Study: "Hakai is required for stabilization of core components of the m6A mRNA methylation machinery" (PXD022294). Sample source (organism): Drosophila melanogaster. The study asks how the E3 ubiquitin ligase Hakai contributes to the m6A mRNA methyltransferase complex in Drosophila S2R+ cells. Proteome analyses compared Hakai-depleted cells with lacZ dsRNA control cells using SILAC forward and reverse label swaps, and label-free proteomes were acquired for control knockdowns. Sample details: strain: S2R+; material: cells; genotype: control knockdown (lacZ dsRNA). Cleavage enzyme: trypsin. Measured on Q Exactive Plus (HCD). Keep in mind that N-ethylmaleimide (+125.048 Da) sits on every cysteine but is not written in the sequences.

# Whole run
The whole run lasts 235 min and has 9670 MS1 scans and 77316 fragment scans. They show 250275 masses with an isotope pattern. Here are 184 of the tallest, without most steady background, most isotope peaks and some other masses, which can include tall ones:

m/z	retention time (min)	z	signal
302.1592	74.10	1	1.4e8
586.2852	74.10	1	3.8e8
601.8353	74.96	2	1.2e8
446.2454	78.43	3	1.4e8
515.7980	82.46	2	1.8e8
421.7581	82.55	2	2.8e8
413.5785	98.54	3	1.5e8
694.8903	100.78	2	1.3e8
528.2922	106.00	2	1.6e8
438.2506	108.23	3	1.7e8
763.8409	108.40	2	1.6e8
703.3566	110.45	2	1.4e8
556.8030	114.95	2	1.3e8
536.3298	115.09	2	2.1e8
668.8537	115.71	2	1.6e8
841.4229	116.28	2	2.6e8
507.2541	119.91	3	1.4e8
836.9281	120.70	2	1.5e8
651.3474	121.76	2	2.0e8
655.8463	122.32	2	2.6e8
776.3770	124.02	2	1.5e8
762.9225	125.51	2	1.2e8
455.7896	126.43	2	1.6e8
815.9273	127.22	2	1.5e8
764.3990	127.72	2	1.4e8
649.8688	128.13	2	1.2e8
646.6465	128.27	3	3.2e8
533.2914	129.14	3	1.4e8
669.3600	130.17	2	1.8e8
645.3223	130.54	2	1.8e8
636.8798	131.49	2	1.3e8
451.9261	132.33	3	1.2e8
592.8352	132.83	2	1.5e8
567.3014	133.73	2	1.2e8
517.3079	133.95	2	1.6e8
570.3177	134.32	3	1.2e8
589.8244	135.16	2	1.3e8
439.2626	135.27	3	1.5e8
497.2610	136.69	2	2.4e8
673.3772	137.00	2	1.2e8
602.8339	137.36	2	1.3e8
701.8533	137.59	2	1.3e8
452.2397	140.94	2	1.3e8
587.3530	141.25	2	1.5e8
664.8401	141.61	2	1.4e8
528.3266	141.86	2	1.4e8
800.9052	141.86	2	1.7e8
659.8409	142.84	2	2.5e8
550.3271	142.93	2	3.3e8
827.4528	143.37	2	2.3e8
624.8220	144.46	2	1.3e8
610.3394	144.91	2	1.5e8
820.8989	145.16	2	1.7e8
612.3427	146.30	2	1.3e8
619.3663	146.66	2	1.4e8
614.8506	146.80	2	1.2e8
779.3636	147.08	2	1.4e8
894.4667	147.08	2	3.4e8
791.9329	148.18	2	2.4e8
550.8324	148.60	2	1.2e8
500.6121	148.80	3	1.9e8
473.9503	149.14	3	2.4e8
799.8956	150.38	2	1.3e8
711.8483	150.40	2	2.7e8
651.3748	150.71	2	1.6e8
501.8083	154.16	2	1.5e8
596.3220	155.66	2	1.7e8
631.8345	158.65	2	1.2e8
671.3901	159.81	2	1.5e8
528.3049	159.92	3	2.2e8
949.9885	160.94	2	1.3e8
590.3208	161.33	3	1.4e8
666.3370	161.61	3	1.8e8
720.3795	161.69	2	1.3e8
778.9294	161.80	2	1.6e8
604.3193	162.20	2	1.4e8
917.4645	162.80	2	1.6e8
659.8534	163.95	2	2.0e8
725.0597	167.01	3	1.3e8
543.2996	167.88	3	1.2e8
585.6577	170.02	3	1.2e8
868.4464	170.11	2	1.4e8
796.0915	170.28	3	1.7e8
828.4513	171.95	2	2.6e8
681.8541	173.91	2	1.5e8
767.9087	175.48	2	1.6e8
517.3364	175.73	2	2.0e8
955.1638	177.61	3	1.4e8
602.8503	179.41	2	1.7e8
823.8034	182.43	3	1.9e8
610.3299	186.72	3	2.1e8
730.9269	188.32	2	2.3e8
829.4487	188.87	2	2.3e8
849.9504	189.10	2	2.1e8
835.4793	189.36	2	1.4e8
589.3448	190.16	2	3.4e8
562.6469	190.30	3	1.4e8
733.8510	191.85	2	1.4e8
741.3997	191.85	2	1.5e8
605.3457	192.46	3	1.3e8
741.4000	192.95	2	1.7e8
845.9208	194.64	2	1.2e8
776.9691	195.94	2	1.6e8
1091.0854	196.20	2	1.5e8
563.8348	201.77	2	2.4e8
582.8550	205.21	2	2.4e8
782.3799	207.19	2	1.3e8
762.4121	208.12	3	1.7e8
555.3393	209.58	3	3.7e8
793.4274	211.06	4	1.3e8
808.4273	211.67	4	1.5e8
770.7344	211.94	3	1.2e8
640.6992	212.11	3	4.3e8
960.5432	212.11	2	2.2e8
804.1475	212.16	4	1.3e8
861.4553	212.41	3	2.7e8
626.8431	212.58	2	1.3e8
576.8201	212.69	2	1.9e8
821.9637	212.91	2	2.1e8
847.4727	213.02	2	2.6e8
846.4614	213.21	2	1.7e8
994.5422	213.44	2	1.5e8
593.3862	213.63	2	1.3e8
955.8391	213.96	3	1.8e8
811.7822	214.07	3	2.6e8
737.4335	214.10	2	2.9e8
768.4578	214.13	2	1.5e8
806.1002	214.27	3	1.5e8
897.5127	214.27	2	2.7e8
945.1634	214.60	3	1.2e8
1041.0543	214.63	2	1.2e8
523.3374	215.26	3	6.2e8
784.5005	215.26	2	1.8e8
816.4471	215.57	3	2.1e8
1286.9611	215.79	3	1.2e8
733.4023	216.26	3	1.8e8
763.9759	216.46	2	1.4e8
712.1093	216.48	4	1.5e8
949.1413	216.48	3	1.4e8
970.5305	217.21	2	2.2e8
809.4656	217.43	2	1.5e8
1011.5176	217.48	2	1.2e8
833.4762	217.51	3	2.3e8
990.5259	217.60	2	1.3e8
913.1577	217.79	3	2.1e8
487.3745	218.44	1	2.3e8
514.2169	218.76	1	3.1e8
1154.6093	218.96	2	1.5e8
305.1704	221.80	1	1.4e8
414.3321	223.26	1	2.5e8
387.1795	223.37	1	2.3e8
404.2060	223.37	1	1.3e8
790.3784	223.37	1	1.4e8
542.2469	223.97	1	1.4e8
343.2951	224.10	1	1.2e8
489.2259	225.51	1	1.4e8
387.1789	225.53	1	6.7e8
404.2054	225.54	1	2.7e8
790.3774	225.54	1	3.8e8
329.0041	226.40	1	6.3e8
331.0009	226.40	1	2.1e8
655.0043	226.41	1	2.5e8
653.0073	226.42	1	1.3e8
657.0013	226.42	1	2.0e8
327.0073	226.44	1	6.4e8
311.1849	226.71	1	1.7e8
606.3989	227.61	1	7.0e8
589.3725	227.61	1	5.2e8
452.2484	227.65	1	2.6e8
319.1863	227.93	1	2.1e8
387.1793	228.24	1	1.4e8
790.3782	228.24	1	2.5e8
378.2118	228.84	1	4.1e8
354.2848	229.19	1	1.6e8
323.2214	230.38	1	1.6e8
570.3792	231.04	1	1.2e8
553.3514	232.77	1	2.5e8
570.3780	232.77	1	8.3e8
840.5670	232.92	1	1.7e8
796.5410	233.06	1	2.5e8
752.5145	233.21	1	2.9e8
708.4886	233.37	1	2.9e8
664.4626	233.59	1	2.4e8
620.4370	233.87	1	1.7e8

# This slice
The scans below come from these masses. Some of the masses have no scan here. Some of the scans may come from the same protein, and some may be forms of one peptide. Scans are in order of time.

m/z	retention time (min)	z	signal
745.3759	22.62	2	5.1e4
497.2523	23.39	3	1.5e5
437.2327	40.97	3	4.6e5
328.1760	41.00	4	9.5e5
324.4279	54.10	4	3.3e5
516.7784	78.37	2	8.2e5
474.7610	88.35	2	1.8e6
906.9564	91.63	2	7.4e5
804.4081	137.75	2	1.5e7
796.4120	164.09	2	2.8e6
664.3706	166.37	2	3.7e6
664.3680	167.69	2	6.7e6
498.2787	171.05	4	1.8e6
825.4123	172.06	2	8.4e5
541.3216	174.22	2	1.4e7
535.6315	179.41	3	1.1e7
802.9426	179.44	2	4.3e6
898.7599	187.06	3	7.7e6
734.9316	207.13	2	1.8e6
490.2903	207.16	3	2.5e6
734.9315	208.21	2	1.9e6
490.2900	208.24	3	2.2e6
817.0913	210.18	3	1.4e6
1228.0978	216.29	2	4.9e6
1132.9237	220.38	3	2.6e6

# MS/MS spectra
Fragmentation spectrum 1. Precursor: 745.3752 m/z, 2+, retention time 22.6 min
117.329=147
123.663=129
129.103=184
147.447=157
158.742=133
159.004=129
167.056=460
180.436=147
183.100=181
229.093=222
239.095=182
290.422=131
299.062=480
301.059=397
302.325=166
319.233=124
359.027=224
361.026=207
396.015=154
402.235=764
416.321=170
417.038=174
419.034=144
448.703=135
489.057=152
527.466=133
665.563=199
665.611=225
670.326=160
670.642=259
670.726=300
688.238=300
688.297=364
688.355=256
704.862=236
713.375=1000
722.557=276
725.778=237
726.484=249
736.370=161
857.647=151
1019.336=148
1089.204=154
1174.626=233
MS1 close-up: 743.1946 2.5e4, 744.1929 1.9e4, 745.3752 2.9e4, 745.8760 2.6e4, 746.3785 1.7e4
Peptide matches:
  NNSGM[Oxidation]LQQAKPTGK (confidence 60%)
Interpreted peaks:
m/z 713.375: p-CH4SO 2+
m/z 402.235: y4
m/z 688.355: y13 2+
m/z 1174.626: y11
m/z 229.093: b2
m/z 129.103: y1-H2O
m/z 736.370: p-H2O 2+

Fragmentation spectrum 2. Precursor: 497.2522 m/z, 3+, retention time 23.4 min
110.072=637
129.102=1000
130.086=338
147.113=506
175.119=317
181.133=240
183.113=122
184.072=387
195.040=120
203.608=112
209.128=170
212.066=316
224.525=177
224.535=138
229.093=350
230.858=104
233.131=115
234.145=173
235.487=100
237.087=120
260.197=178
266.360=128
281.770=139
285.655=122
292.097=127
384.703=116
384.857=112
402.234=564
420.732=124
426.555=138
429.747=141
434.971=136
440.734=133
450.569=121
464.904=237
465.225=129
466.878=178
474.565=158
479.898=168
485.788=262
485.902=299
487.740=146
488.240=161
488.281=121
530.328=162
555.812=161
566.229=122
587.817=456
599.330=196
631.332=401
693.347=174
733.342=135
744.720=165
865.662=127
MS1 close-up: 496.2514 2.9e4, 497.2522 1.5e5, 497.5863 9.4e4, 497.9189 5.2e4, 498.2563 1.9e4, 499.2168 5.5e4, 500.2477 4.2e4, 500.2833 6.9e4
Peptide matches:
  NNSGM[Oxidation]LQQAKPTGK (confidence 90%)
Interpreted peaks:
m/z 129.102: y1-H2O
m/z 402.234: y4
m/z 147.113: y1
m/z 587.817: y11 2+
m/z 631.332: y12 2+
m/z 229.093: b2
m/z 130.086: y1-NH3
m/z 212.066: b2-NH3
m/z 485.788: y9 2+
m/z 599.330: y12-CH4SO 2+
m/z 530.328: y5
m/z 292.097: int. SGM[Oxidation]
m/z 420.732: y8-NH3 2+

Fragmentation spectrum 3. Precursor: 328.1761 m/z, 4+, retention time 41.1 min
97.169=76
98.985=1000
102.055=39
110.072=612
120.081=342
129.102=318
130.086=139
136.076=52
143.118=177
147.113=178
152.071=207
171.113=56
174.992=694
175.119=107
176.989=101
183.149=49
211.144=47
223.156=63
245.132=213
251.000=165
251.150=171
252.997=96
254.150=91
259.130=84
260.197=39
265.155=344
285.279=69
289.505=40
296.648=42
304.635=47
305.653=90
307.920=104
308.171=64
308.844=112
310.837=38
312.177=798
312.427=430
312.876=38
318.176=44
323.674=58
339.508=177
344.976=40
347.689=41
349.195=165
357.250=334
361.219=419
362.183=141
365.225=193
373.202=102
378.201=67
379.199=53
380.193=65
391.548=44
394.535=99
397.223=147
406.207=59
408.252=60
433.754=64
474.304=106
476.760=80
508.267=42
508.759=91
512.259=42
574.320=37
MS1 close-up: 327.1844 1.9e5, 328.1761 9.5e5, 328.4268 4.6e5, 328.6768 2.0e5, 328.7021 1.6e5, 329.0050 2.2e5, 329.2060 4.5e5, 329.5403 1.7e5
Peptide matches:
  HLEHVRPM[Oxidation]FK (confidence 99%)
Interpreted peaks:
m/z 312.177: p-CH4SO 4+
m/z 110.072: imm(H)
m/z 312.427: p-CH4SO 4+ isotope
m/z 265.155: y6 3+
m/z 120.081: imm(F)
m/z 129.102: y1-H2O
m/z 365.225: y6-CH4SO 2+
m/z 147.113: y1
m/z 339.508: b8 3+
m/z 251.150: b2
m/z 397.223: y6 2+
m/z 362.183: b3-H2O
m/z 130.086: y1-NH3
m/z 508.759: b8 2+
m/z 259.130: b4 2+
m/z 378.201: b6-NH3 2+
m/z 380.193: b3
m/z 223.156: a2
m/z 323.674: p-H2O 4+
m/z 391.548: y9 3+
m/z 347.689: y5 2+
m/z 102.055: imm(E)
m/z 310.837: y7 3+

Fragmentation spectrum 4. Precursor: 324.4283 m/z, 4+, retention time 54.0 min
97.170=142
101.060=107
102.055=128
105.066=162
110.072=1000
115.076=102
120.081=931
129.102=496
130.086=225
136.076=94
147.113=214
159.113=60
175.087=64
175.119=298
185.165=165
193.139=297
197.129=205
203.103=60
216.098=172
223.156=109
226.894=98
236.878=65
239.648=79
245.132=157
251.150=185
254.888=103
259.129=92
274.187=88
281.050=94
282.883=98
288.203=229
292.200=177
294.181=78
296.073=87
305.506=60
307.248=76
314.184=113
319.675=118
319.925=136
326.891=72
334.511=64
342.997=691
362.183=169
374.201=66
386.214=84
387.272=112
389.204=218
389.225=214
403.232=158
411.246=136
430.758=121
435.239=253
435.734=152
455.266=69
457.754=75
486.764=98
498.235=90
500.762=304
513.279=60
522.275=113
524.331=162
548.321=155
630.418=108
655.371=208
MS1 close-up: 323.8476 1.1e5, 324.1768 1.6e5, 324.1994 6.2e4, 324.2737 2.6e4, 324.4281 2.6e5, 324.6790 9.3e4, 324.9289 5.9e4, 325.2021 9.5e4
Peptide matches:
  HLEHVRPMFK isolated at M+1 (confidence 99%)
Interpreted peaks:
m/z 110.072: imm(H)
m/z 120.081: imm(F)
m/z 129.102: y1-H2O
m/z 500.762: b8 2+
m/z 435.239: b7 2+
m/z 130.086: y1-NH3
m/z 147.113: y1
m/z 389.225: y6 2+
m/z 251.150: b2
m/z 362.183: b3-H2O
m/z 319.925: p-H2O 4+ isotope
m/z 102.055: imm(E)
m/z 319.675: p-H2O 4+
m/z 522.275: y4
m/z 223.156: a2
m/z 259.129: b4 2+
m/z 386.214: y9 3+
m/z 294.181: y2
m/z 457.754: y7 2+
m/z 305.506: y7 3+

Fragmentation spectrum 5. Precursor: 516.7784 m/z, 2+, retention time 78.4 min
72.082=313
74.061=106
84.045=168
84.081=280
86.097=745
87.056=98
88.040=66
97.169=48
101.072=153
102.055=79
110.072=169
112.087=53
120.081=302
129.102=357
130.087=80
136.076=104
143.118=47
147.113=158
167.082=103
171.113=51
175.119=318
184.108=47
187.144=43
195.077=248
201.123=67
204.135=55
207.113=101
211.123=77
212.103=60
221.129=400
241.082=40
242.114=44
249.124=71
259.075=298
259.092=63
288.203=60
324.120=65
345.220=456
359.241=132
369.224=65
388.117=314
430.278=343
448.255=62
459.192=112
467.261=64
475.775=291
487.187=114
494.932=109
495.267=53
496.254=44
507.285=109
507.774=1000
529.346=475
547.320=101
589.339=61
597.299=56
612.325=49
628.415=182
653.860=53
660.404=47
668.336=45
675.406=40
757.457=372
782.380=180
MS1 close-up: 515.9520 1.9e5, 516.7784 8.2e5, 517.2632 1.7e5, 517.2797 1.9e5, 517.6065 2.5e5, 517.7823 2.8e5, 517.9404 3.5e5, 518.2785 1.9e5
Peptide matches:
  QM[Oxidation]EVVAALR (confidence 99%)
Interpreted peaks:
m/z 507.774: p-H2O 2+
m/z 86.097: imm(L/I)
m/z 529.346: y5
m/z 757.457: y7
m/z 430.278: y4
m/z 175.119: y1
m/z 388.117: b3-NH3
m/z 72.082: imm(V)
m/z 259.075: b2-NH3
m/z 628.415: y6
m/z 84.045: imm(E-H2O)
m/z 101.072: a1
m/z 359.241: y3
m/z 487.187: b4-NH3
m/z 102.055: imm(E)
m/z 288.203: y2
m/z 212.103: b2-CH4SO
m/z 112.087: imm(R-NH3)
m/z 171.113: int. VA
m/z 143.118: int. VA-CO

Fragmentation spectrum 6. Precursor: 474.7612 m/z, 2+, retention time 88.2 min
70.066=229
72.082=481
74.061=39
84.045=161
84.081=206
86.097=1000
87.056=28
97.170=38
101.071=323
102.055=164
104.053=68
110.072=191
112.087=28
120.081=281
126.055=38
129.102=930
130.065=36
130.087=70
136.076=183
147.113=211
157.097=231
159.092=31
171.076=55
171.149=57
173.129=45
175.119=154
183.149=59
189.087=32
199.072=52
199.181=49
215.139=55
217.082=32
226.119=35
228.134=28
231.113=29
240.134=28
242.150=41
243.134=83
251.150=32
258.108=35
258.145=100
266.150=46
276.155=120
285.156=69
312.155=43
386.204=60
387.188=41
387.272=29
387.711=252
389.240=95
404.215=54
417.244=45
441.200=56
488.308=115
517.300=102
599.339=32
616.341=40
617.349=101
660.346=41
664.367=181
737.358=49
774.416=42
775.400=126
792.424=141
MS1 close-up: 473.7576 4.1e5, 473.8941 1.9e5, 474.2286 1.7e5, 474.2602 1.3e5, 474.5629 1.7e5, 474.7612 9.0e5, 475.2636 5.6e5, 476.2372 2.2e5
Peptide matches:
  GVQFLQEK (confidence 99%)
Interpreted peaks:
m/z 86.097: imm(L/I)
m/z 129.102: a2
m/z 72.082: imm(V)
m/z 101.071: imm(Q)
m/z 120.081: imm(F)
m/z 387.711: y6-H2O 2+
m/z 157.097: b2
m/z 147.113: y1
m/z 84.081: imm(K-NH3)
m/z 664.367: y5
m/z 102.055: imm(E)
m/z 84.045: imm(E-H2O)
m/z 792.424: y6
m/z 775.400: y6-NH3
m/z 276.155: y2
m/z 517.300: y4
m/z 258.145: y2-H2O
m/z 130.087: y1-NH3
m/z 285.156: b3
m/z 386.204: y3-H2O
m/z 404.215: y3
m/z 774.416: y6-H2O
m/z 242.150: int. LQ
m/z 387.188: y3-NH3
m/z 258.108: int. QE
m/z 228.134: int. VQ

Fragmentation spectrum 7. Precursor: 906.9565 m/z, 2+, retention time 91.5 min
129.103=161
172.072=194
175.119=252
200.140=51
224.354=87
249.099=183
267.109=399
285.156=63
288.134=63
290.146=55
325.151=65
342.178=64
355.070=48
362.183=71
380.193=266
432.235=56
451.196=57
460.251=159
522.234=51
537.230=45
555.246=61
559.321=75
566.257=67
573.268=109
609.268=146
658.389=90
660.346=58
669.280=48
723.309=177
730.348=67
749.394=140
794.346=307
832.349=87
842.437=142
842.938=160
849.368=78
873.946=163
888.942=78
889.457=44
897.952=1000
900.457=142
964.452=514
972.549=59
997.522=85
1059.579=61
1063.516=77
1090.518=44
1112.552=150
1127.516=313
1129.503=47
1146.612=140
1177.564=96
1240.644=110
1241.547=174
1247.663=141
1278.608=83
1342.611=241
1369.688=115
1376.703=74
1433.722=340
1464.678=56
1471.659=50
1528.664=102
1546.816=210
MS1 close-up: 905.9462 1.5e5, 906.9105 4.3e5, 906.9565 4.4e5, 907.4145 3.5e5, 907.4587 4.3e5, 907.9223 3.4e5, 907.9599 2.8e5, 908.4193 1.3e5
Peptide matches:
  EHIGETSSQSVVVAVDR (confidence 99%)
Interpreted peaks:
m/z 897.952: p-H2O 2+
m/z 267.109: b2
m/z 1433.722: y14
m/z 380.193: b3
m/z 175.119: y1
m/z 1546.816: y15
m/z 249.099: b2-H2O
m/z 842.938: y16 2+ isotope
m/z 460.251: y4
m/z 842.437: y16 2+
m/z 1247.663: y12
m/z 1146.612: y11
m/z 658.389: y6
m/z 559.321: y5
m/z 1376.703: y13
m/z 362.183: b3-H2O
m/z 566.257: b5
m/z 1059.579: y10
m/z 972.549: y9
m/z 290.146: y2

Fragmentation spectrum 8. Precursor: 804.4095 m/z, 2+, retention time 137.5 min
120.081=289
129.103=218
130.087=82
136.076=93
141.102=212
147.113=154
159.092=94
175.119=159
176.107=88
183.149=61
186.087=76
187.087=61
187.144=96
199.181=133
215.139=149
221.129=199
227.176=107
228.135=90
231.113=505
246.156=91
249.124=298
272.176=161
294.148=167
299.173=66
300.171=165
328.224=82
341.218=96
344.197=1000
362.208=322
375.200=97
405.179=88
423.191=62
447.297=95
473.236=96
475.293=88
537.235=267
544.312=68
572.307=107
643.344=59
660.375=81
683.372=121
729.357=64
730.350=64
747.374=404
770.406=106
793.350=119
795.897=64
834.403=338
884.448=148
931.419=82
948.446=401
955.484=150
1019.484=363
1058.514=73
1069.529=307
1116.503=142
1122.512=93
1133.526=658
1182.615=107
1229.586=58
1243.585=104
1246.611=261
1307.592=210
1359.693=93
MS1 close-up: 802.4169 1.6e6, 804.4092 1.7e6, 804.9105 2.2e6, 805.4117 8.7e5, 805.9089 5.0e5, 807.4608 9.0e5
Peptide matches:
  FTLLNANSPINEM[Oxidation]K (confidence 99%)
Interpreted peaks:
m/z 344.197: b3-H2O
m/z 1133.526: y10
m/z 231.113: b2-H2O
m/z 747.374: y6
m/z 948.446: y8
m/z 1019.484: y9
m/z 834.403: y7
m/z 362.208: b3
m/z 1069.529: y10-CH4SO
m/z 249.124: b2
m/z 120.081: imm(F)
m/z 537.235: y4
m/z 1246.611: y11
m/z 129.103: y1-H2O
m/z 221.129: a2
m/z 294.148: y2
m/z 147.113: y1
m/z 955.484: y9-CH4SO
m/z 215.139: int. TL
m/z 884.448: y8-CH4SO
m/z 1116.503: y10-NH3
m/z 199.181: int. LL-CO
m/z 683.372: y6-CH4SO
m/z 1182.615: y11-CH4SO
m/z 227.176: int. LL
m/z 572.307: b5-NH3
m/z 770.406: y7-CH4SO
m/z 473.236: y4-CH4SO
m/z 187.144: int. TL-CO
m/z 341.218: int. LLN
m/z 447.297: a4
m/z 1359.693: y12
m/z 228.135: int. LN
m/z 475.293: b4
m/z 405.179: y3-H2O
m/z 328.224: int. TLL
m/z 130.087: y1-NH3
m/z 931.419: y8-NH3
m/z 660.375: b6
m/z 186.087: int. NA
m/z 299.173: int. LNA
m/z 729.357: y6-H2O
m/z 730.350: y6-NH3
m/z 795.897: p-NH3 2+
m/z 423.191: y3
m/z 643.344: b6-NH3
m/z 1229.586: y11-NH3

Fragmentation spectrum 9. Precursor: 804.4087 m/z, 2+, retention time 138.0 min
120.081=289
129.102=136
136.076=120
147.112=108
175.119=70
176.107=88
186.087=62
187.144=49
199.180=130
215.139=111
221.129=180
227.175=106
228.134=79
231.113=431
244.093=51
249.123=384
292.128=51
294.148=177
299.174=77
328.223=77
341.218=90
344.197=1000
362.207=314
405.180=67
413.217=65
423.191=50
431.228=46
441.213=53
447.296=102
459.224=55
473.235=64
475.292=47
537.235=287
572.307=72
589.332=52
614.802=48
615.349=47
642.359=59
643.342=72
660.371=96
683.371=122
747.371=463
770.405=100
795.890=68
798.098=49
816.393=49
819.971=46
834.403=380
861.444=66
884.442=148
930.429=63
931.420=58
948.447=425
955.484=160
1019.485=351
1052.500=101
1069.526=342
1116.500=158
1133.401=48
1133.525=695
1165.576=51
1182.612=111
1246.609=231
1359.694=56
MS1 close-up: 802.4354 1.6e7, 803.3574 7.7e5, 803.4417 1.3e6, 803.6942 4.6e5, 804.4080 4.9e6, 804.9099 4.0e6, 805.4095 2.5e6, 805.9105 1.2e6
The same precursor as scan 8 and at about the same time. Recurring here: scan 8's y4, y6, y7, y8, y9, y10, y11 and y12.
Peptide matches:
  FTLLNANSPINEM[Oxidation]K (confidence 99%)
Interpreted peaks:
m/z 344.197: b3-H2O
m/z 1133.525: y10
m/z 747.371: y6
m/z 231.113: b2-H2O
m/z 948.447: y8
m/z 249.123: b2
m/z 834.403: y7
m/z 1019.485: y9
m/z 1069.526: y10-CH4SO
m/z 362.207: b3
m/z 120.081: imm(F)
m/z 537.235: y4
m/z 1246.609: y11
m/z 221.129: a2
m/z 294.148: y2
m/z 955.484: y9-CH4SO
m/z 1116.500: y10-NH3
m/z 884.442: y8-CH4SO
m/z 129.102: y1-H2O
m/z 199.180: int. LL-CO
m/z 683.371: y6-CH4SO
m/z 1182.612: y11-CH4SO
m/z 215.139: int. TL
m/z 147.112: y1
m/z 227.175: int. LL
m/z 447.296: a4
m/z 770.405: y7-CH4SO
m/z 660.371: b6
m/z 341.218: int. LLN
m/z 228.134: int. LN
m/z 299.174: int. LNA
m/z 328.223: int. TLL
m/z 643.342: b6-NH3
m/z 572.307: b5-NH3
m/z 795.890: p-NH3 2+
m/z 405.180: y3-H2O
m/z 861.444: b8
m/z 413.217: int. LNAN
m/z 473.235: y4-CH4SO
m/z 930.429: y8-H2O
m/z 186.087: int. NA
m/z 642.359: b6-H2O
m/z 931.420: y8-NH3
m/z 1359.694: y12
m/z 589.332: b5
m/z 244.093: int. NE
m/z 423.191: y3
m/z 816.393: y7-H2O
m/z 187.144: int. TL-CO
m/z 614.802: y11-H2O 2+
m/z 475.292: b4

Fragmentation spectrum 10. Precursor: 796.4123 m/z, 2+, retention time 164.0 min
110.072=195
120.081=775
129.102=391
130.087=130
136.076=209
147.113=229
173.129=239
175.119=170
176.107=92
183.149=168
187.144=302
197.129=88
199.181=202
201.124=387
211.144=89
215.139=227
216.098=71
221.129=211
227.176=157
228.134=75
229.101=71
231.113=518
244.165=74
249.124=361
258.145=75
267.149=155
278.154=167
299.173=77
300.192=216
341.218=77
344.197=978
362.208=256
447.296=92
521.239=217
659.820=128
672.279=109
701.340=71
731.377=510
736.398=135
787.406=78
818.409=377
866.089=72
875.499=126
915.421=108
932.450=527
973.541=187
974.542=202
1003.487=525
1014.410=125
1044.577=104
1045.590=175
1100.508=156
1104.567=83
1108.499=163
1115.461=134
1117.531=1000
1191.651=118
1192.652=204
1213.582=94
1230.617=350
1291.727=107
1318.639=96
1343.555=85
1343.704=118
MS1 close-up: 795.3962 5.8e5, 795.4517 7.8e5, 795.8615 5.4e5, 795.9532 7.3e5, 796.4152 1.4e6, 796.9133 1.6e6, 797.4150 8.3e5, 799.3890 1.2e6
Compared with scan 9, this peptide measures about 15.99 Da lighter. The peaks in common include scan 9's b2, b3 and y1. Moved by the same mass: that scan's y2 to 278.154, y4 to 521.239, y6 to 731.377, y7 to 818.409, y8 to 932.450.
Peptide matches:
  FTLLNANSPINEMK (confidence 99%)
Interpreted peaks:
m/z 1117.531: y10
m/z 344.197: b3-H2O
m/z 120.081: imm(F)
m/z 932.450: y8
m/z 1003.487: y9
m/z 231.113: b2-H2O
m/z 731.377: y6
m/z 129.102: y1-H2O
m/z 818.409: y7
m/z 249.124: b2
m/z 1230.617: y11
m/z 187.144: int. TL-CO
m/z 362.208: b3
m/z 147.113: y1
m/z 215.139: int. TL
m/z 521.239: y4
m/z 221.129: a2
m/z 199.181: int. LL-CO
m/z 183.149: int. PI-CO
m/z 278.154: y2
m/z 227.176: int. LL
m/z 1100.508: y10-NH3
m/z 130.087: y1-NH3
m/z 1343.704: y12
m/z 915.421: y8-NH3
m/z 1213.582: y11-NH3
m/z 211.144: int. PI
m/z 197.129: int. TL-H2O
m/z 787.406: p-H2O 2+
m/z 299.173: int. LNA
m/z 341.218: int. LLN
m/z 228.134: int. LN

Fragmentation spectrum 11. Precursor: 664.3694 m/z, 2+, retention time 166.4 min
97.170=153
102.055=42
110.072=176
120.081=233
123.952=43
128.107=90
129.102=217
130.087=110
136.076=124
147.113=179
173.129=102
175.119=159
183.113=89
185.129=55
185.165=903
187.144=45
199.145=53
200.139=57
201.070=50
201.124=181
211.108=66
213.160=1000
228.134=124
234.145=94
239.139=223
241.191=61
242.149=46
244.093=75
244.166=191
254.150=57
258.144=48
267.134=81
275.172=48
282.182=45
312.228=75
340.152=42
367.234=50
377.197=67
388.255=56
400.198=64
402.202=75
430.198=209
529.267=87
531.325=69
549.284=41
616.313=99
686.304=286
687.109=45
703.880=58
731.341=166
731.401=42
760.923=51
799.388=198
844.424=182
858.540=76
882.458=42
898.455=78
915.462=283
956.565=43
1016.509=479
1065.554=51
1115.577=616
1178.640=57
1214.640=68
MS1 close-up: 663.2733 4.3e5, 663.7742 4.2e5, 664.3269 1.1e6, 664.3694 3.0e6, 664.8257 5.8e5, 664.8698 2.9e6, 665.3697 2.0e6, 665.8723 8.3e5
Peptide matches:
  IVVTALDCLQK (confidence 99%)
Interpreted peaks:
m/z 213.160: b2
m/z 185.165: a2
m/z 1115.577: y9
m/z 1016.509: y8
m/z 915.462: y7
m/z 129.102: y1-H2O
m/z 844.424: y6
m/z 201.124: int. VT
m/z 147.113: y1
m/z 731.341: y5
m/z 130.087: y1-NH3
m/z 173.129: int. VT-CO
m/z 616.313: y4
m/z 183.113: int. VT-H2O
m/z 312.228: b3
m/z 1214.640: y10
m/z 388.255: y3
m/z 185.129: int. AL
m/z 199.145: int. VV
m/z 258.144: y2-NH3
m/z 275.172: y2
m/z 242.149: int. LQ
m/z 549.284: y9-H2O 2+

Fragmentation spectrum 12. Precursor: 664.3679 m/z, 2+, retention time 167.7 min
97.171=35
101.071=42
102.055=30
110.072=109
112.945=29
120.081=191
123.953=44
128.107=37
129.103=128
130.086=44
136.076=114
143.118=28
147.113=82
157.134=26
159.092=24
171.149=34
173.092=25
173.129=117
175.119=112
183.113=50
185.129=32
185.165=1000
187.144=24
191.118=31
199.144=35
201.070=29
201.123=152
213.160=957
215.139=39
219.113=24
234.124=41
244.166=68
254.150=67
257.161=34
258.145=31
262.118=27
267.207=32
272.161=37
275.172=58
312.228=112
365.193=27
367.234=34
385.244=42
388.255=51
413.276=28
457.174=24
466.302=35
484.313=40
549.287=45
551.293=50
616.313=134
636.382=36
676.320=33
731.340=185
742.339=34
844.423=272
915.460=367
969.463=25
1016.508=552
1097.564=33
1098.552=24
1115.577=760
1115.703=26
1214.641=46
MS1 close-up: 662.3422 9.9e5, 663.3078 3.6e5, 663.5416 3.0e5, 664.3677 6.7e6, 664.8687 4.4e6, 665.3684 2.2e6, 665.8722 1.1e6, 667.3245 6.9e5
Same precursor as scan 11. Shared peaks include that scan's y3, y4, y5, y6, y7, y8, y9 and y10.
Peptide matches:
  IVVTALDCLQK (confidence 99%)
Interpreted peaks:
m/z 185.165: a2
m/z 213.160: b2
m/z 1115.577: y9
m/z 1016.508: y8
m/z 915.460: y7
m/z 844.423: y6
m/z 731.340: y5
m/z 201.123: int. VT
m/z 616.313: y4
m/z 129.103: y1-H2O
m/z 173.129: int. VT-CO
m/z 312.228: b3
m/z 147.113: y1
m/z 254.150: int. VTA-H2O
m/z 275.172: y2
m/z 388.255: y3
m/z 183.113: int. VT-H2O
m/z 1214.641: y10
m/z 549.287: y9-H2O 2+
m/z 130.086: y1-NH3
m/z 385.244: int. VTAL
m/z 101.071: imm(Q)
m/z 484.313: b5
m/z 272.161: int. VTA
m/z 199.144: int. VV
m/z 466.302: b5-H2O
m/z 171.149: int. VV-CO
m/z 257.161: y2-H2O
m/z 1097.564: y9-H2O
m/z 185.129: int. AL
m/z 258.145: y2-NH3
m/z 413.276: b4
m/z 157.134: int. AL-CO
m/z 173.092: int. TA
m/z 1098.552: y9-NH3
m/z 457.174: int. LDC

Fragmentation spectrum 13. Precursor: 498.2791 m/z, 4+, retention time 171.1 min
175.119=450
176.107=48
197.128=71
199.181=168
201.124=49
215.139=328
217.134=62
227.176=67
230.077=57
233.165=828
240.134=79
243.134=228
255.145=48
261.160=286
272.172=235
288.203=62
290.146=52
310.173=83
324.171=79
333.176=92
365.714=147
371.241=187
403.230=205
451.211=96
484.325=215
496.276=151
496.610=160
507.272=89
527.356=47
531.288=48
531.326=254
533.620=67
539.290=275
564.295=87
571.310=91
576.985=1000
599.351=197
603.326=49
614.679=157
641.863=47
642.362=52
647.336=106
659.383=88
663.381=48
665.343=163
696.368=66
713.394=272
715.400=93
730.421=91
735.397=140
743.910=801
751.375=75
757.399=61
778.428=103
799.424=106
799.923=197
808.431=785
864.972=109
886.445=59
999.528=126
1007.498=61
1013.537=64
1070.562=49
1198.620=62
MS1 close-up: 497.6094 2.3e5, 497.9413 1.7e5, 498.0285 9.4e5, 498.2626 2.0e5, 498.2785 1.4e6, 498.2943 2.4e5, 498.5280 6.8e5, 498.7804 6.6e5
Peptide matches:
  FLLEGFRLPGEAQKIDR isolated at M+1 (confidence 99%)
Interpreted peaks:
m/z 576.985: y15 3+
m/z 233.165: a2
m/z 743.910: y13 2+
m/z 808.431: y14 2+
m/z 175.119: y1
m/z 215.139: int. LE-CO
m/z 261.160: b2
m/z 539.290: y14 3+
m/z 713.394: y6-NH3
m/z 531.326: y4
m/z 243.134: int. LE
m/z 403.230: y3
m/z 799.923: y14-NH3 2+
m/z 199.181: int. LL-CO
m/z 496.610: y13 3+ isotope
m/z 614.679: y16 3+
m/z 496.276: y13 3+
m/z 365.714: y6 2+
m/z 735.397: y13-NH3 2+
m/z 864.972: y15 2+
m/z 799.424: y14-H2O 2+
m/z 715.400: y12 2+
m/z 730.421: y6
m/z 507.272: y9 2+
m/z 659.383: y5
m/z 227.176: int. LL
m/z 1013.537: y9
m/z 642.362: y5-NH3
m/z 290.146: y2
m/z 641.863: y11 2+

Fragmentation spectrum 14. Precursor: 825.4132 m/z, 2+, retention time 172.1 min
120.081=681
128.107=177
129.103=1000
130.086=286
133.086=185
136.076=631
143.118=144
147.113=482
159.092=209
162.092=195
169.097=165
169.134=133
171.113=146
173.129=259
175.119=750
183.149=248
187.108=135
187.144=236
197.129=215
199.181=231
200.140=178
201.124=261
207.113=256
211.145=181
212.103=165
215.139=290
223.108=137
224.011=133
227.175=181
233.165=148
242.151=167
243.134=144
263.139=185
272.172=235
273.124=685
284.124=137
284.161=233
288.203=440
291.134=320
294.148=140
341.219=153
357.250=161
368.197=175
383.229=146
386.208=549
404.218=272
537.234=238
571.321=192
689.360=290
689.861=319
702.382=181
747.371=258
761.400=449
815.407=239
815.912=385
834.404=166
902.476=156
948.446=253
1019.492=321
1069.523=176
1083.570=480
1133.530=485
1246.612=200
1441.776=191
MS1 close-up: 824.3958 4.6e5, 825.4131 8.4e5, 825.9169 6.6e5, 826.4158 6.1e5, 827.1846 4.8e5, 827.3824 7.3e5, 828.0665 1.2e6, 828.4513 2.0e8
Against scan 8, the neutral mass is about 42.01 Da heavier. Shared peaks include scan 8's y2, y4, y6, y7, y8, y9, y10 and y11. Moved by the same mass: scan 8's b2 to 291.134, b3 to 404.218, b6 to 702.382.
Peptide matches:
  [Acetyl]-FTLLNANSPINEM[Oxidation]K (confidence 80%)
Interpreted peaks:
m/z 129.103: y1-H2O
m/z 273.124: b2-H2O
m/z 120.081: imm(F)
m/z 386.208: b3-H2O
m/z 1133.530: y10
m/z 147.113: y1
m/z 1019.492: y9
m/z 291.134: b2
m/z 130.086: y1-NH3
m/z 404.218: b3
m/z 747.371: y6
m/z 948.446: y8
m/z 537.234: y4
m/z 1246.612: y11
m/z 162.092: a1
m/z 263.139: a2
m/z 702.382: b6
m/z 1069.523: y10-CH4SO
m/z 834.404: y7
m/z 341.219: int. LLN
m/z 294.148: y2

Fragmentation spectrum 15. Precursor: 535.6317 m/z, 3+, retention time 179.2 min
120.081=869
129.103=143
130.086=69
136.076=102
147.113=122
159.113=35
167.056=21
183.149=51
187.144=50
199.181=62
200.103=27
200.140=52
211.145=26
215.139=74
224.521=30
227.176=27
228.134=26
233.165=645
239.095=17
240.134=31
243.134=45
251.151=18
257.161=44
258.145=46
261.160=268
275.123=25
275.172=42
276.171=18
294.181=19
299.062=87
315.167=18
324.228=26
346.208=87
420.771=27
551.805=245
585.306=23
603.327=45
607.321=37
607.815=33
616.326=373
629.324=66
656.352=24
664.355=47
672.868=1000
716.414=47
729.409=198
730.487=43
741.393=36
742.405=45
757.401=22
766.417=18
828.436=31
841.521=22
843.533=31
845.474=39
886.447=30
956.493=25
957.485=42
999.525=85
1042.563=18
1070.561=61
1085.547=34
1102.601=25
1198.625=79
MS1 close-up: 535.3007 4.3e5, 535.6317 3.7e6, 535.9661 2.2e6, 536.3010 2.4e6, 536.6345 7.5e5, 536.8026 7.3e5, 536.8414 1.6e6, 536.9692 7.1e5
Peptide matches:
  FLLEGFRLPGEAQK (confidence 99%)
Interpreted peaks:
m/z 672.868: y12 2+
m/z 120.081: imm(F)
m/z 233.165: a2
m/z 616.326: y11 2+
m/z 261.160: b2
m/z 551.805: y10 2+
m/z 729.409: y13 2+
m/z 129.103: y1-H2O
m/z 147.113: y1
m/z 346.208: y3
m/z 215.139: int. LE-CO
m/z 130.086: y1-NH3
m/z 629.324: y6
m/z 199.181: int. LL-CO
m/z 183.149: int. LP-CO
m/z 664.355: y12-NH3 2+
m/z 258.145: y2-NH3
m/z 243.134: int. LE
m/z 742.405: y7
m/z 257.161: y2-H2O
m/z 275.172: y2
m/z 845.474: b7-H2O
m/z 607.321: y11-H2O 2+
m/z 607.815: y11-NH3 2+
m/z 200.103: int. AQ
m/z 227.176: int. LL
m/z 211.145: int. LP
m/z 1102.601: y10
m/z 315.167: y6 2+

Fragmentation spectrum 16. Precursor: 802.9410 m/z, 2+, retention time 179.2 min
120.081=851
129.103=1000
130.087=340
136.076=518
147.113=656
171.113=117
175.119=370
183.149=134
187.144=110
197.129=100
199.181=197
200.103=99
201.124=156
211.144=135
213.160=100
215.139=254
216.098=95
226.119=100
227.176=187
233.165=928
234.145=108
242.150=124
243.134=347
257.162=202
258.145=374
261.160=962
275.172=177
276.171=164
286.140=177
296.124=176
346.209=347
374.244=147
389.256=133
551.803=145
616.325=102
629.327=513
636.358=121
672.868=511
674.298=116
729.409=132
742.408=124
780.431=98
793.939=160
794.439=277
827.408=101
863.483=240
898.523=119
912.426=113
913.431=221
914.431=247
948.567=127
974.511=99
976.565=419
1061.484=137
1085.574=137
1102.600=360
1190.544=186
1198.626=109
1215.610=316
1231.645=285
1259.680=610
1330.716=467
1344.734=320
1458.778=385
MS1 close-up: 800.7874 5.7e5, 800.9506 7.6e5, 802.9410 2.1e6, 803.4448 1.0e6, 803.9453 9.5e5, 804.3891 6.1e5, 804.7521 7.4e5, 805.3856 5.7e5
The same neutral mass as scan 15, in a different charge state and at about the same time. The peaks in common include that scan's y3, y6, y7, y10, y10 2+, y11 2+, y12 2+ and y13 2+.
Peptide matches:
  FLLEGFRLPGEAQK (confidence 99%)
Interpreted peaks:
m/z 129.103: y1-H2O
m/z 261.160: b2
m/z 233.165: a2
m/z 120.081: imm(F)
m/z 147.113: y1
m/z 1259.680: b11
m/z 629.327: y6
m/z 672.868: y12 2+
m/z 1330.716: b12
m/z 976.565: b8
m/z 1458.778: b13
m/z 258.145: y2-NH3
m/z 1102.600: y10
m/z 243.134: int. LE
m/z 346.209: y3
m/z 130.087: y1-NH3
m/z 1344.734: y12
m/z 1231.645: y11
m/z 794.439: p-H2O 2+ isotope
m/z 215.139: int. LE-CO
m/z 863.483: b7
m/z 257.162: y2-H2O
m/z 199.181: int. LL-CO
m/z 227.176: int. LL
m/z 275.172: y2
m/z 793.939: p-H2O 2+
m/z 374.244: b3
m/z 551.803: y10 2+
m/z 1085.574: y10-NH3
m/z 211.144: int. LP
m/z 183.149: int. LP-CO
m/z 729.409: y13 2+
m/z 948.567: a8
m/z 742.408: y7
m/z 616.325: y11 2+
m/z 200.103: int. AQ

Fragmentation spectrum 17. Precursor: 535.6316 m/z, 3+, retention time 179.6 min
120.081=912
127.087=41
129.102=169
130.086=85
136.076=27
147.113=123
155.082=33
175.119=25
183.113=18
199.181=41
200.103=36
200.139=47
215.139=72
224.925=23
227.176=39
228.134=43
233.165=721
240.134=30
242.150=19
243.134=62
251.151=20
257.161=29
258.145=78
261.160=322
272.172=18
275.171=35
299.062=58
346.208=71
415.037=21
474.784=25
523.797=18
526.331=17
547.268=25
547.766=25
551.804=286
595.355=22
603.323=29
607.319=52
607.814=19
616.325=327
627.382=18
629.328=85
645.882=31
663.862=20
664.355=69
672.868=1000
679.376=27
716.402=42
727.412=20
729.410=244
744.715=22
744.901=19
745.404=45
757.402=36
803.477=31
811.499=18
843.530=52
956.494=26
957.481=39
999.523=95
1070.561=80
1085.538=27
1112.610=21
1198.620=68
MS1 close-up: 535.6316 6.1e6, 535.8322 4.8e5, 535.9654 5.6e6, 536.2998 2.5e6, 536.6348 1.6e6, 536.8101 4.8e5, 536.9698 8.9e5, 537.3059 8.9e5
Same precursor as scan 15 and at about the same time. Shared peaks include scan 15's y1, y2, y3, y6, y10 2+, y11 2+, y12 2+ and y13 2+.
Peptide matches:
  FLLEGFRLPGEAQK (confidence 99%)
Interpreted peaks:
m/z 672.868: y12 2+
m/z 120.081: imm(F)
m/z 233.165: a2
m/z 616.325: y11 2+
m/z 261.160: b2
m/z 551.804: y10 2+
m/z 729.410: y13 2+
m/z 129.102: y1-H2O
m/z 147.113: y1
m/z 130.086: y1-NH3
m/z 629.328: y6
m/z 258.145: y2-NH3
m/z 215.139: int. LE-CO
m/z 346.208: y3
m/z 664.355: y12-NH3 2+
m/z 243.134: int. LE
m/z 607.319: y11-H2O 2+
m/z 127.087: int. PG-CO
m/z 199.181: int. LL-CO
m/z 227.176: int. LL
m/z 200.103: int. AQ
m/z 275.171: y2
m/z 155.082: int. PG
m/z 257.161: y2-H2O
m/z 663.862: y12-H2O 2+
m/z 607.814: y11-NH3 2+

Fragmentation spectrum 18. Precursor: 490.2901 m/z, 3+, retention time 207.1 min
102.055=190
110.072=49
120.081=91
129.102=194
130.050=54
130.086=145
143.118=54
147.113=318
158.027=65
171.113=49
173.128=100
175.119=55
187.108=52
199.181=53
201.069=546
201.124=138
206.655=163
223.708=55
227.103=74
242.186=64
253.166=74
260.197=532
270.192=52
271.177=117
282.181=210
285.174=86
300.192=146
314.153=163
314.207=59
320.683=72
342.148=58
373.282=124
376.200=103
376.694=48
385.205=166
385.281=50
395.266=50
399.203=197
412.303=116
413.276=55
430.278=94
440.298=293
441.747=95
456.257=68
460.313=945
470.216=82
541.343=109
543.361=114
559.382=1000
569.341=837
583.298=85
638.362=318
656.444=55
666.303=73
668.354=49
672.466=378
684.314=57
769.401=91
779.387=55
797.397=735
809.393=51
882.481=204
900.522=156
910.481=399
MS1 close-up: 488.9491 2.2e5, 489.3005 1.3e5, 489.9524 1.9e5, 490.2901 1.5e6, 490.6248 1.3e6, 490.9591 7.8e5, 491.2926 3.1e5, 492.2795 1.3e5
Peptide matches:
  IRGLECLVSILK (confidence 99%)
Interpreted peaks:
m/z 559.382: y5
m/z 460.313: y4
m/z 569.341: b5
m/z 797.397: b6
m/z 260.197: y2
m/z 910.481: b7
m/z 672.466: y6
m/z 147.113: y1
m/z 440.298: b4
m/z 282.181: int. LVS-H2O
m/z 882.481: a7
m/z 399.203: b6 2+
m/z 129.102: y1-H2O
m/z 102.055: imm(E)
m/z 314.153: int. CL-CO
m/z 900.522: y7
m/z 300.192: int. LVS
m/z 130.086: y1-NH3
m/z 201.124: int. SI
m/z 373.282: y3
m/z 412.303: a4
m/z 541.343: a5
m/z 173.128: int. SI-CO
m/z 769.401: a6
m/z 285.174: b5 2+
m/z 253.166: b2-NH3
m/z 456.257: int. RGLE
m/z 242.186: y2-H2O
m/z 314.207: int. SIL
m/z 342.148: int. CL
m/z 413.276: int. LVSI
m/z 779.387: b6-H2O
m/z 143.118: int. GL-CO
m/z 270.192: b2
m/z 187.108: int. VS
m/z 171.113: int. GL

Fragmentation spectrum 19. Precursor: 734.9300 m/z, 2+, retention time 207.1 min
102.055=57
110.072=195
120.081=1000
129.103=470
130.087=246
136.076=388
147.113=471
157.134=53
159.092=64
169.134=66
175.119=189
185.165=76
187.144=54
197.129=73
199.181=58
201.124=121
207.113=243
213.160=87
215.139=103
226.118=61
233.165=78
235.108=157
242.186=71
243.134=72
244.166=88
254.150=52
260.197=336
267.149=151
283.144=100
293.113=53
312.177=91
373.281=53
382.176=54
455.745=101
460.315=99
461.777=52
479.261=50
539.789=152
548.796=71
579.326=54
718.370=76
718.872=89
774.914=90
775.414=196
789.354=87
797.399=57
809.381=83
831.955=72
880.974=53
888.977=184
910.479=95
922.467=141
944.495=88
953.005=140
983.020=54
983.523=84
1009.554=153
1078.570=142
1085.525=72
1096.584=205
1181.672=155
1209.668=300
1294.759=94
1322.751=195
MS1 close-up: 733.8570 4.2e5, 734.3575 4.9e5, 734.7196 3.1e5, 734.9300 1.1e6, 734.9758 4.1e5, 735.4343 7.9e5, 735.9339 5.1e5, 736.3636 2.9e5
Same neutral mass as scan 18, at another charge and at about the same time. The peaks in common include scan 18's b6, b7, y1, y2, y3 and y4.
Peptide matches:
  IRGLECLVSILK (confidence 99%)
Interpreted peaks:
m/z 147.113: y1
m/z 129.103: y1-H2O
m/z 260.197: y2
m/z 1209.668: b10
m/z 130.087: y1-NH3
m/z 1096.584: b9
m/z 1322.751: b11
m/z 1181.672: a10
m/z 1009.554: b8
m/z 539.789: b9-H2O 2+
m/z 1078.570: b9-H2O
m/z 455.745: b7 2+
m/z 460.315: y4
m/z 910.479: b7
m/z 1294.759: a11
m/z 242.186: y2-H2O
m/z 548.796: b9 2+
m/z 102.055: imm(E)
m/z 797.399: b6
m/z 373.281: y3

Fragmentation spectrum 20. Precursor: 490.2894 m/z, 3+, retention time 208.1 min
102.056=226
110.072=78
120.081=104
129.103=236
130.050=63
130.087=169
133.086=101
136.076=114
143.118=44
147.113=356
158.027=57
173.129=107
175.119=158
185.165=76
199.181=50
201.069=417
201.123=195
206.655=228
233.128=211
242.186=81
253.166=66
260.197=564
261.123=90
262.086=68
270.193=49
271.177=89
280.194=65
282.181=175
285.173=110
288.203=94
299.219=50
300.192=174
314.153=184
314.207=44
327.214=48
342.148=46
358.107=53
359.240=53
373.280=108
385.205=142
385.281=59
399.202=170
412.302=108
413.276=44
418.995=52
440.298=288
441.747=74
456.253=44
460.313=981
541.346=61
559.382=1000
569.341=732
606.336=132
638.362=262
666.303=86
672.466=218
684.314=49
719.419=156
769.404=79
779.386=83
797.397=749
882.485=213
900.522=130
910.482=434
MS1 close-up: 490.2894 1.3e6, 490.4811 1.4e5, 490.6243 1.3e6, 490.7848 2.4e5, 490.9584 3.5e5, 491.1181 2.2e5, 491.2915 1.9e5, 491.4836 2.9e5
The same neutral mass as scan 19, at another charge. Shared peaks include that scan's b6, b7, y1, y2, y3 and y4.
Peptide matches:
  IRGLECLVSILK (confidence 99%)
Interpreted peaks:
m/z 559.382: y5
m/z 460.313: y4
m/z 797.397: b6
m/z 569.341: b5
m/z 260.197: y2
m/z 910.482: b7
m/z 147.113: y1
m/z 440.298: b4
m/z 129.103: y1-H2O
m/z 102.056: imm(E)
m/z 672.466: y6
m/z 882.485: a7
m/z 201.123: int. SI
m/z 314.153: int. CL-CO
m/z 282.181: int. LVS-H2O
m/z 300.192: int. LVS
m/z 399.202: b6 2+
m/z 130.087: y1-NH3
m/z 900.522: y7
m/z 285.173: b5 2+
m/z 373.280: y3
m/z 412.302: a4
m/z 173.129: int. SI-CO
m/z 779.386: b6-H2O
m/z 242.186: y2-H2O
m/z 769.404: a6
m/z 253.166: b2-NH3
m/z 280.194: y5 2+
m/z 541.346: a5
m/z 358.107: int. EC
m/z 299.219: a3
m/z 270.193: b2
m/z 327.214: b3
m/z 342.148: int. CL
m/z 314.207: int. SIL
m/z 413.276: int. LVSI
m/z 456.253: int. RGLE

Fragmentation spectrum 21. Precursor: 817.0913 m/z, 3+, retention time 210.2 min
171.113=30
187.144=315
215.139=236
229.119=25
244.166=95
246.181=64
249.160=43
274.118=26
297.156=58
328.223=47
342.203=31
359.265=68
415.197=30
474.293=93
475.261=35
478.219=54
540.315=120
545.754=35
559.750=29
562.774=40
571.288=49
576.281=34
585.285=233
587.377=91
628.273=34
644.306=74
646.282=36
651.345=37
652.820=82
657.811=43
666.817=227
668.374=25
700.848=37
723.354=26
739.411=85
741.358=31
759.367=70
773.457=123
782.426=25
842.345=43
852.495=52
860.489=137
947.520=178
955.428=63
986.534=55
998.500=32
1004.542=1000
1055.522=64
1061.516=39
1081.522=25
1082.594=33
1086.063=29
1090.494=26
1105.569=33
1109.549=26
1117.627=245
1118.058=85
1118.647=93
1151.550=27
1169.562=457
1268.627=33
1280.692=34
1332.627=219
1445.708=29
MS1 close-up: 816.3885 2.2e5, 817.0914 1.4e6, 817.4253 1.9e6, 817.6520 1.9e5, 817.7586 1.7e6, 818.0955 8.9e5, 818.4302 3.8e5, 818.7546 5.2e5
Peptide matches:
  TLIM[Oxidation]VAHTDGNYLGSSWLDIVK (confidence 90%)
Interpreted peaks:
m/z 1004.542: y9
m/z 1169.562: b11
m/z 187.144: a2
m/z 1117.627: y10
m/z 215.139: b2
m/z 585.285: b11 2+
m/z 666.817: b12 2+
m/z 1332.627: b12
m/z 947.520: y8
m/z 860.489: y7
m/z 773.457: y6
m/z 474.293: y4
m/z 587.377: y5
m/z 1118.058: y20 2+
m/z 359.265: y3
m/z 246.181: y2
m/z 1055.522: b10
m/z 986.534: y9-H2O
m/z 328.223: b3
m/z 657.811: b12-H2O 2+
m/z 1061.516: y19 2+
m/z 475.261: b4
m/z 1280.692: y11
m/z 576.281: b11-H2O 2+
m/z 1268.627: b12-CH4SO
m/z 1105.569: b11-CH4SO
m/z 998.500: b9
m/z 342.203: int. LDI
m/z 415.197: int. WLD
m/z 171.113: int. VA
m/z 1086.063: y20-CH4SO 2+
m/z 1445.708: b13
m/z 1151.550: b11-H2O
m/z 274.118: int. SW
m/z 1109.549: y20-NH3 2+
m/z 723.354: b13 2+
m/z 782.426: b7
m/z 229.119: int. LD

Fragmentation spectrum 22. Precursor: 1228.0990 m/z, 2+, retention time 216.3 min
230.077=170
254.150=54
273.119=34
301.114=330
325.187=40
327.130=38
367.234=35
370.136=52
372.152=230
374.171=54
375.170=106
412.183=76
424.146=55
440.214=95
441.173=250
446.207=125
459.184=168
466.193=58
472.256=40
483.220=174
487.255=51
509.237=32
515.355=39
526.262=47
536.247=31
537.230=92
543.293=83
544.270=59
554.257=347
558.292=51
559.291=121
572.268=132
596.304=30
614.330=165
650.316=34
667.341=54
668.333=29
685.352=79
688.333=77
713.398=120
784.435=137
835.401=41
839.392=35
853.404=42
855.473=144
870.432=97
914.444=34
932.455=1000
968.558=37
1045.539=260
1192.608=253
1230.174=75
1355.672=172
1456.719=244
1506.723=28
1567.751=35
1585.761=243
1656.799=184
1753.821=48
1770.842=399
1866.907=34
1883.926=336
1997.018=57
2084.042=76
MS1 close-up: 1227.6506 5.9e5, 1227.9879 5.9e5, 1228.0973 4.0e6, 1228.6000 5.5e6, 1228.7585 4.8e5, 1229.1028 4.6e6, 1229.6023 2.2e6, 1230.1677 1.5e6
Peptide matches:
  NDAASIINAETYFLPFELACK (confidence 99%)
Interpreted peaks:
m/z 932.455: y7
m/z 1770.842: y14
m/z 554.257: b6-H2O
m/z 1883.926: y15
m/z 301.114: b3
m/z 1045.539: y8
m/z 1192.608: y9
m/z 441.173: b5-H2O
m/z 1456.719: y11
m/z 1585.761: y12
m/z 372.152: b4
m/z 1656.799: y13
m/z 1355.672: y10
m/z 230.077: b2
m/z 459.184: b5
m/z 572.268: b6
m/z 446.207: y3
m/z 559.291: y4
m/z 375.170: y2
m/z 870.432: b9
m/z 685.352: b7
m/z 688.333: y5
m/z 2084.042: y17
m/z 544.270: a6
m/z 1997.018: y16
m/z 667.341: b7-H2O
m/z 374.171: int. PFE
m/z 487.255: int. LPFE
m/z 558.292: int. PFELA
m/z 1753.821: y14-NH3
m/z 853.404: b9-NH3
m/z 835.401: y6
m/z 1567.751: y12-H2O
m/z 914.444: y7-H2O
m/z 1866.907: y15-NH3
m/z 273.119: a3
m/z 1506.723: b14-NH3

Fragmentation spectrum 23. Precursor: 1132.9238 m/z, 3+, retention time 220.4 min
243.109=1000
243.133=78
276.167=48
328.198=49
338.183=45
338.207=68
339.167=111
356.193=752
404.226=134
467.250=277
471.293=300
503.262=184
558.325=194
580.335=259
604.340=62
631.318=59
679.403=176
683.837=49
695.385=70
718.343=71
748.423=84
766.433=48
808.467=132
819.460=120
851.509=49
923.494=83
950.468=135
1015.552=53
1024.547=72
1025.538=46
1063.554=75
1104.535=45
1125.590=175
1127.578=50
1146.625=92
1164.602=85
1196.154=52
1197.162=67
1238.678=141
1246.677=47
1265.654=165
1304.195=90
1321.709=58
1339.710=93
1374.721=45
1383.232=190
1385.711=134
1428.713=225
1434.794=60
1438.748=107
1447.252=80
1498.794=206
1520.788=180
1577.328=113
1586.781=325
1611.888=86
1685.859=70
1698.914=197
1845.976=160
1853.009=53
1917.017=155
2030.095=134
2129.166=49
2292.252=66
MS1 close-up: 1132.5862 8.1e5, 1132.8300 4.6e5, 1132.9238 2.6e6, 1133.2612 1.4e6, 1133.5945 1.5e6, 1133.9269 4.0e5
Peptide matches:
  NQLFQSADTVYVLAFSIIM[Oxidation]LTTDLHSPQVK isolated at M+1 (confidence 99%)
Interpreted peaks:
m/z 243.109: b2
m/z 356.193: b3
m/z 471.293: y4
m/z 1498.794: y13
m/z 1698.914: y15
m/z 558.325: y5
m/z 1383.232: y25 2+
m/z 503.262: b4
m/z 1520.788: y27 2+
m/z 1125.590: y10
m/z 1845.976: y16
m/z 1917.017: y17
m/z 1238.678: y11
m/z 2030.095: y18
m/z 1385.711: y12
m/z 808.467: y7
m/z 1577.328: y28 2+
m/z 339.167: b3-NH3
m/z 1438.748: y26-NH3 2+
m/z 1339.710: y24 2+
m/z 1146.625: y20 2+
m/z 1304.195: y23 2+
m/z 1611.888: y14
m/z 923.494: y8
m/z 1447.252: y26 2+
m/z 1024.547: y9
m/z 695.385: y6
m/z 2292.252: y20
m/z 1434.794: y13-CH4SO
m/z 631.318: b5
m/z 1321.709: y12-CH4SO
m/z 1015.552: y18 2+
m/z 1853.009: y17-CH4SO
m/z 1196.154: y21 2+
m/z 2129.166: y19
m/z 328.198: a3
m/z 1246.677: y22 2+
m/z 1104.535: b10
m/z 1374.721: y25-NH3 2+
m/z 338.183: b3-H2O

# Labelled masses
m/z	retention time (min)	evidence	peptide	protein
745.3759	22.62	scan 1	NNSGM[Oxidation]LQQAKPTGK (uncertain)	Sec71, if the peptide is right
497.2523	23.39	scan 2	NNSGM[Oxidation]LQQAKPTGK	Sec71
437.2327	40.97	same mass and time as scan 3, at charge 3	HLEHVRPM[Oxidation]FK	Sec71
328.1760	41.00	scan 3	HLEHVRPM[Oxidation]FK	Sec71
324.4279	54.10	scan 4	HLEHVRPMFK isolated at M+1	Sec71
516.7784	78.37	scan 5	QM[Oxidation]EVVAALR	Sec71
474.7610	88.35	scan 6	GVQFLQEK	Sec71
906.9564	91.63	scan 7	EHIGETSSQSVVVAVDR	Sec71
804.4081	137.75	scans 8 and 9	FTLLNANSPINEM[Oxidation]K	Sec71
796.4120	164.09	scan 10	FTLLNANSPINEMK	Sec71
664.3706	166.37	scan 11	IVVTALDCLQK	Sec71
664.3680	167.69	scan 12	IVVTALDCLQK	Sec71
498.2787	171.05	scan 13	FLLEGFRLPGEAQKIDR isolated at M+1	Sec71
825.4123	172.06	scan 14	[Acetyl]-FTLLNANSPINEM[Oxidation]K (uncertain)	Sec71, if the peptide is right
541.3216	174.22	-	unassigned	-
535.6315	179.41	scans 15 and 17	FLLEGFRLPGEAQK	Sec71
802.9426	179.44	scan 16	FLLEGFRLPGEAQK	Sec71
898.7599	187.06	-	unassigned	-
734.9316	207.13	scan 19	IRGLECLVSILK	Sec71
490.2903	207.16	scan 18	IRGLECLVSILK	Sec71
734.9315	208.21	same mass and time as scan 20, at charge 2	IRGLECLVSILK	Sec71
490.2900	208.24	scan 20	IRGLECLVSILK	Sec71
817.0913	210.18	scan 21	TLIM[Oxidation]VAHTDGNYLGSSWLDIVK	Sec71
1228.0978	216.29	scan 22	NDAASIINAETYFLPFELACK	Sec71
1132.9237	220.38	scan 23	NQLFQSADTVYVLAFSIIM[Oxidation]LTTDLHSPQVK isolated at M+1	Sec71

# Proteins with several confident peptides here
- Scans 2, 3, 4, 5, 6, 7, 8, 9, 10, 11, 12, 13, 15, 16, 17, 18, 19, 20, 21, 22 and 23: 13 peptides of LD29171p (Sec71, Q9VJW1). These scans cover residues 71-91, 97-107, 503-514, 600-607, 658-683, 699-728, 771-784, 827-836, 892-905, 914-935 and 972-988 of its 1653 residues. Scans 1 and 14 may belong here too.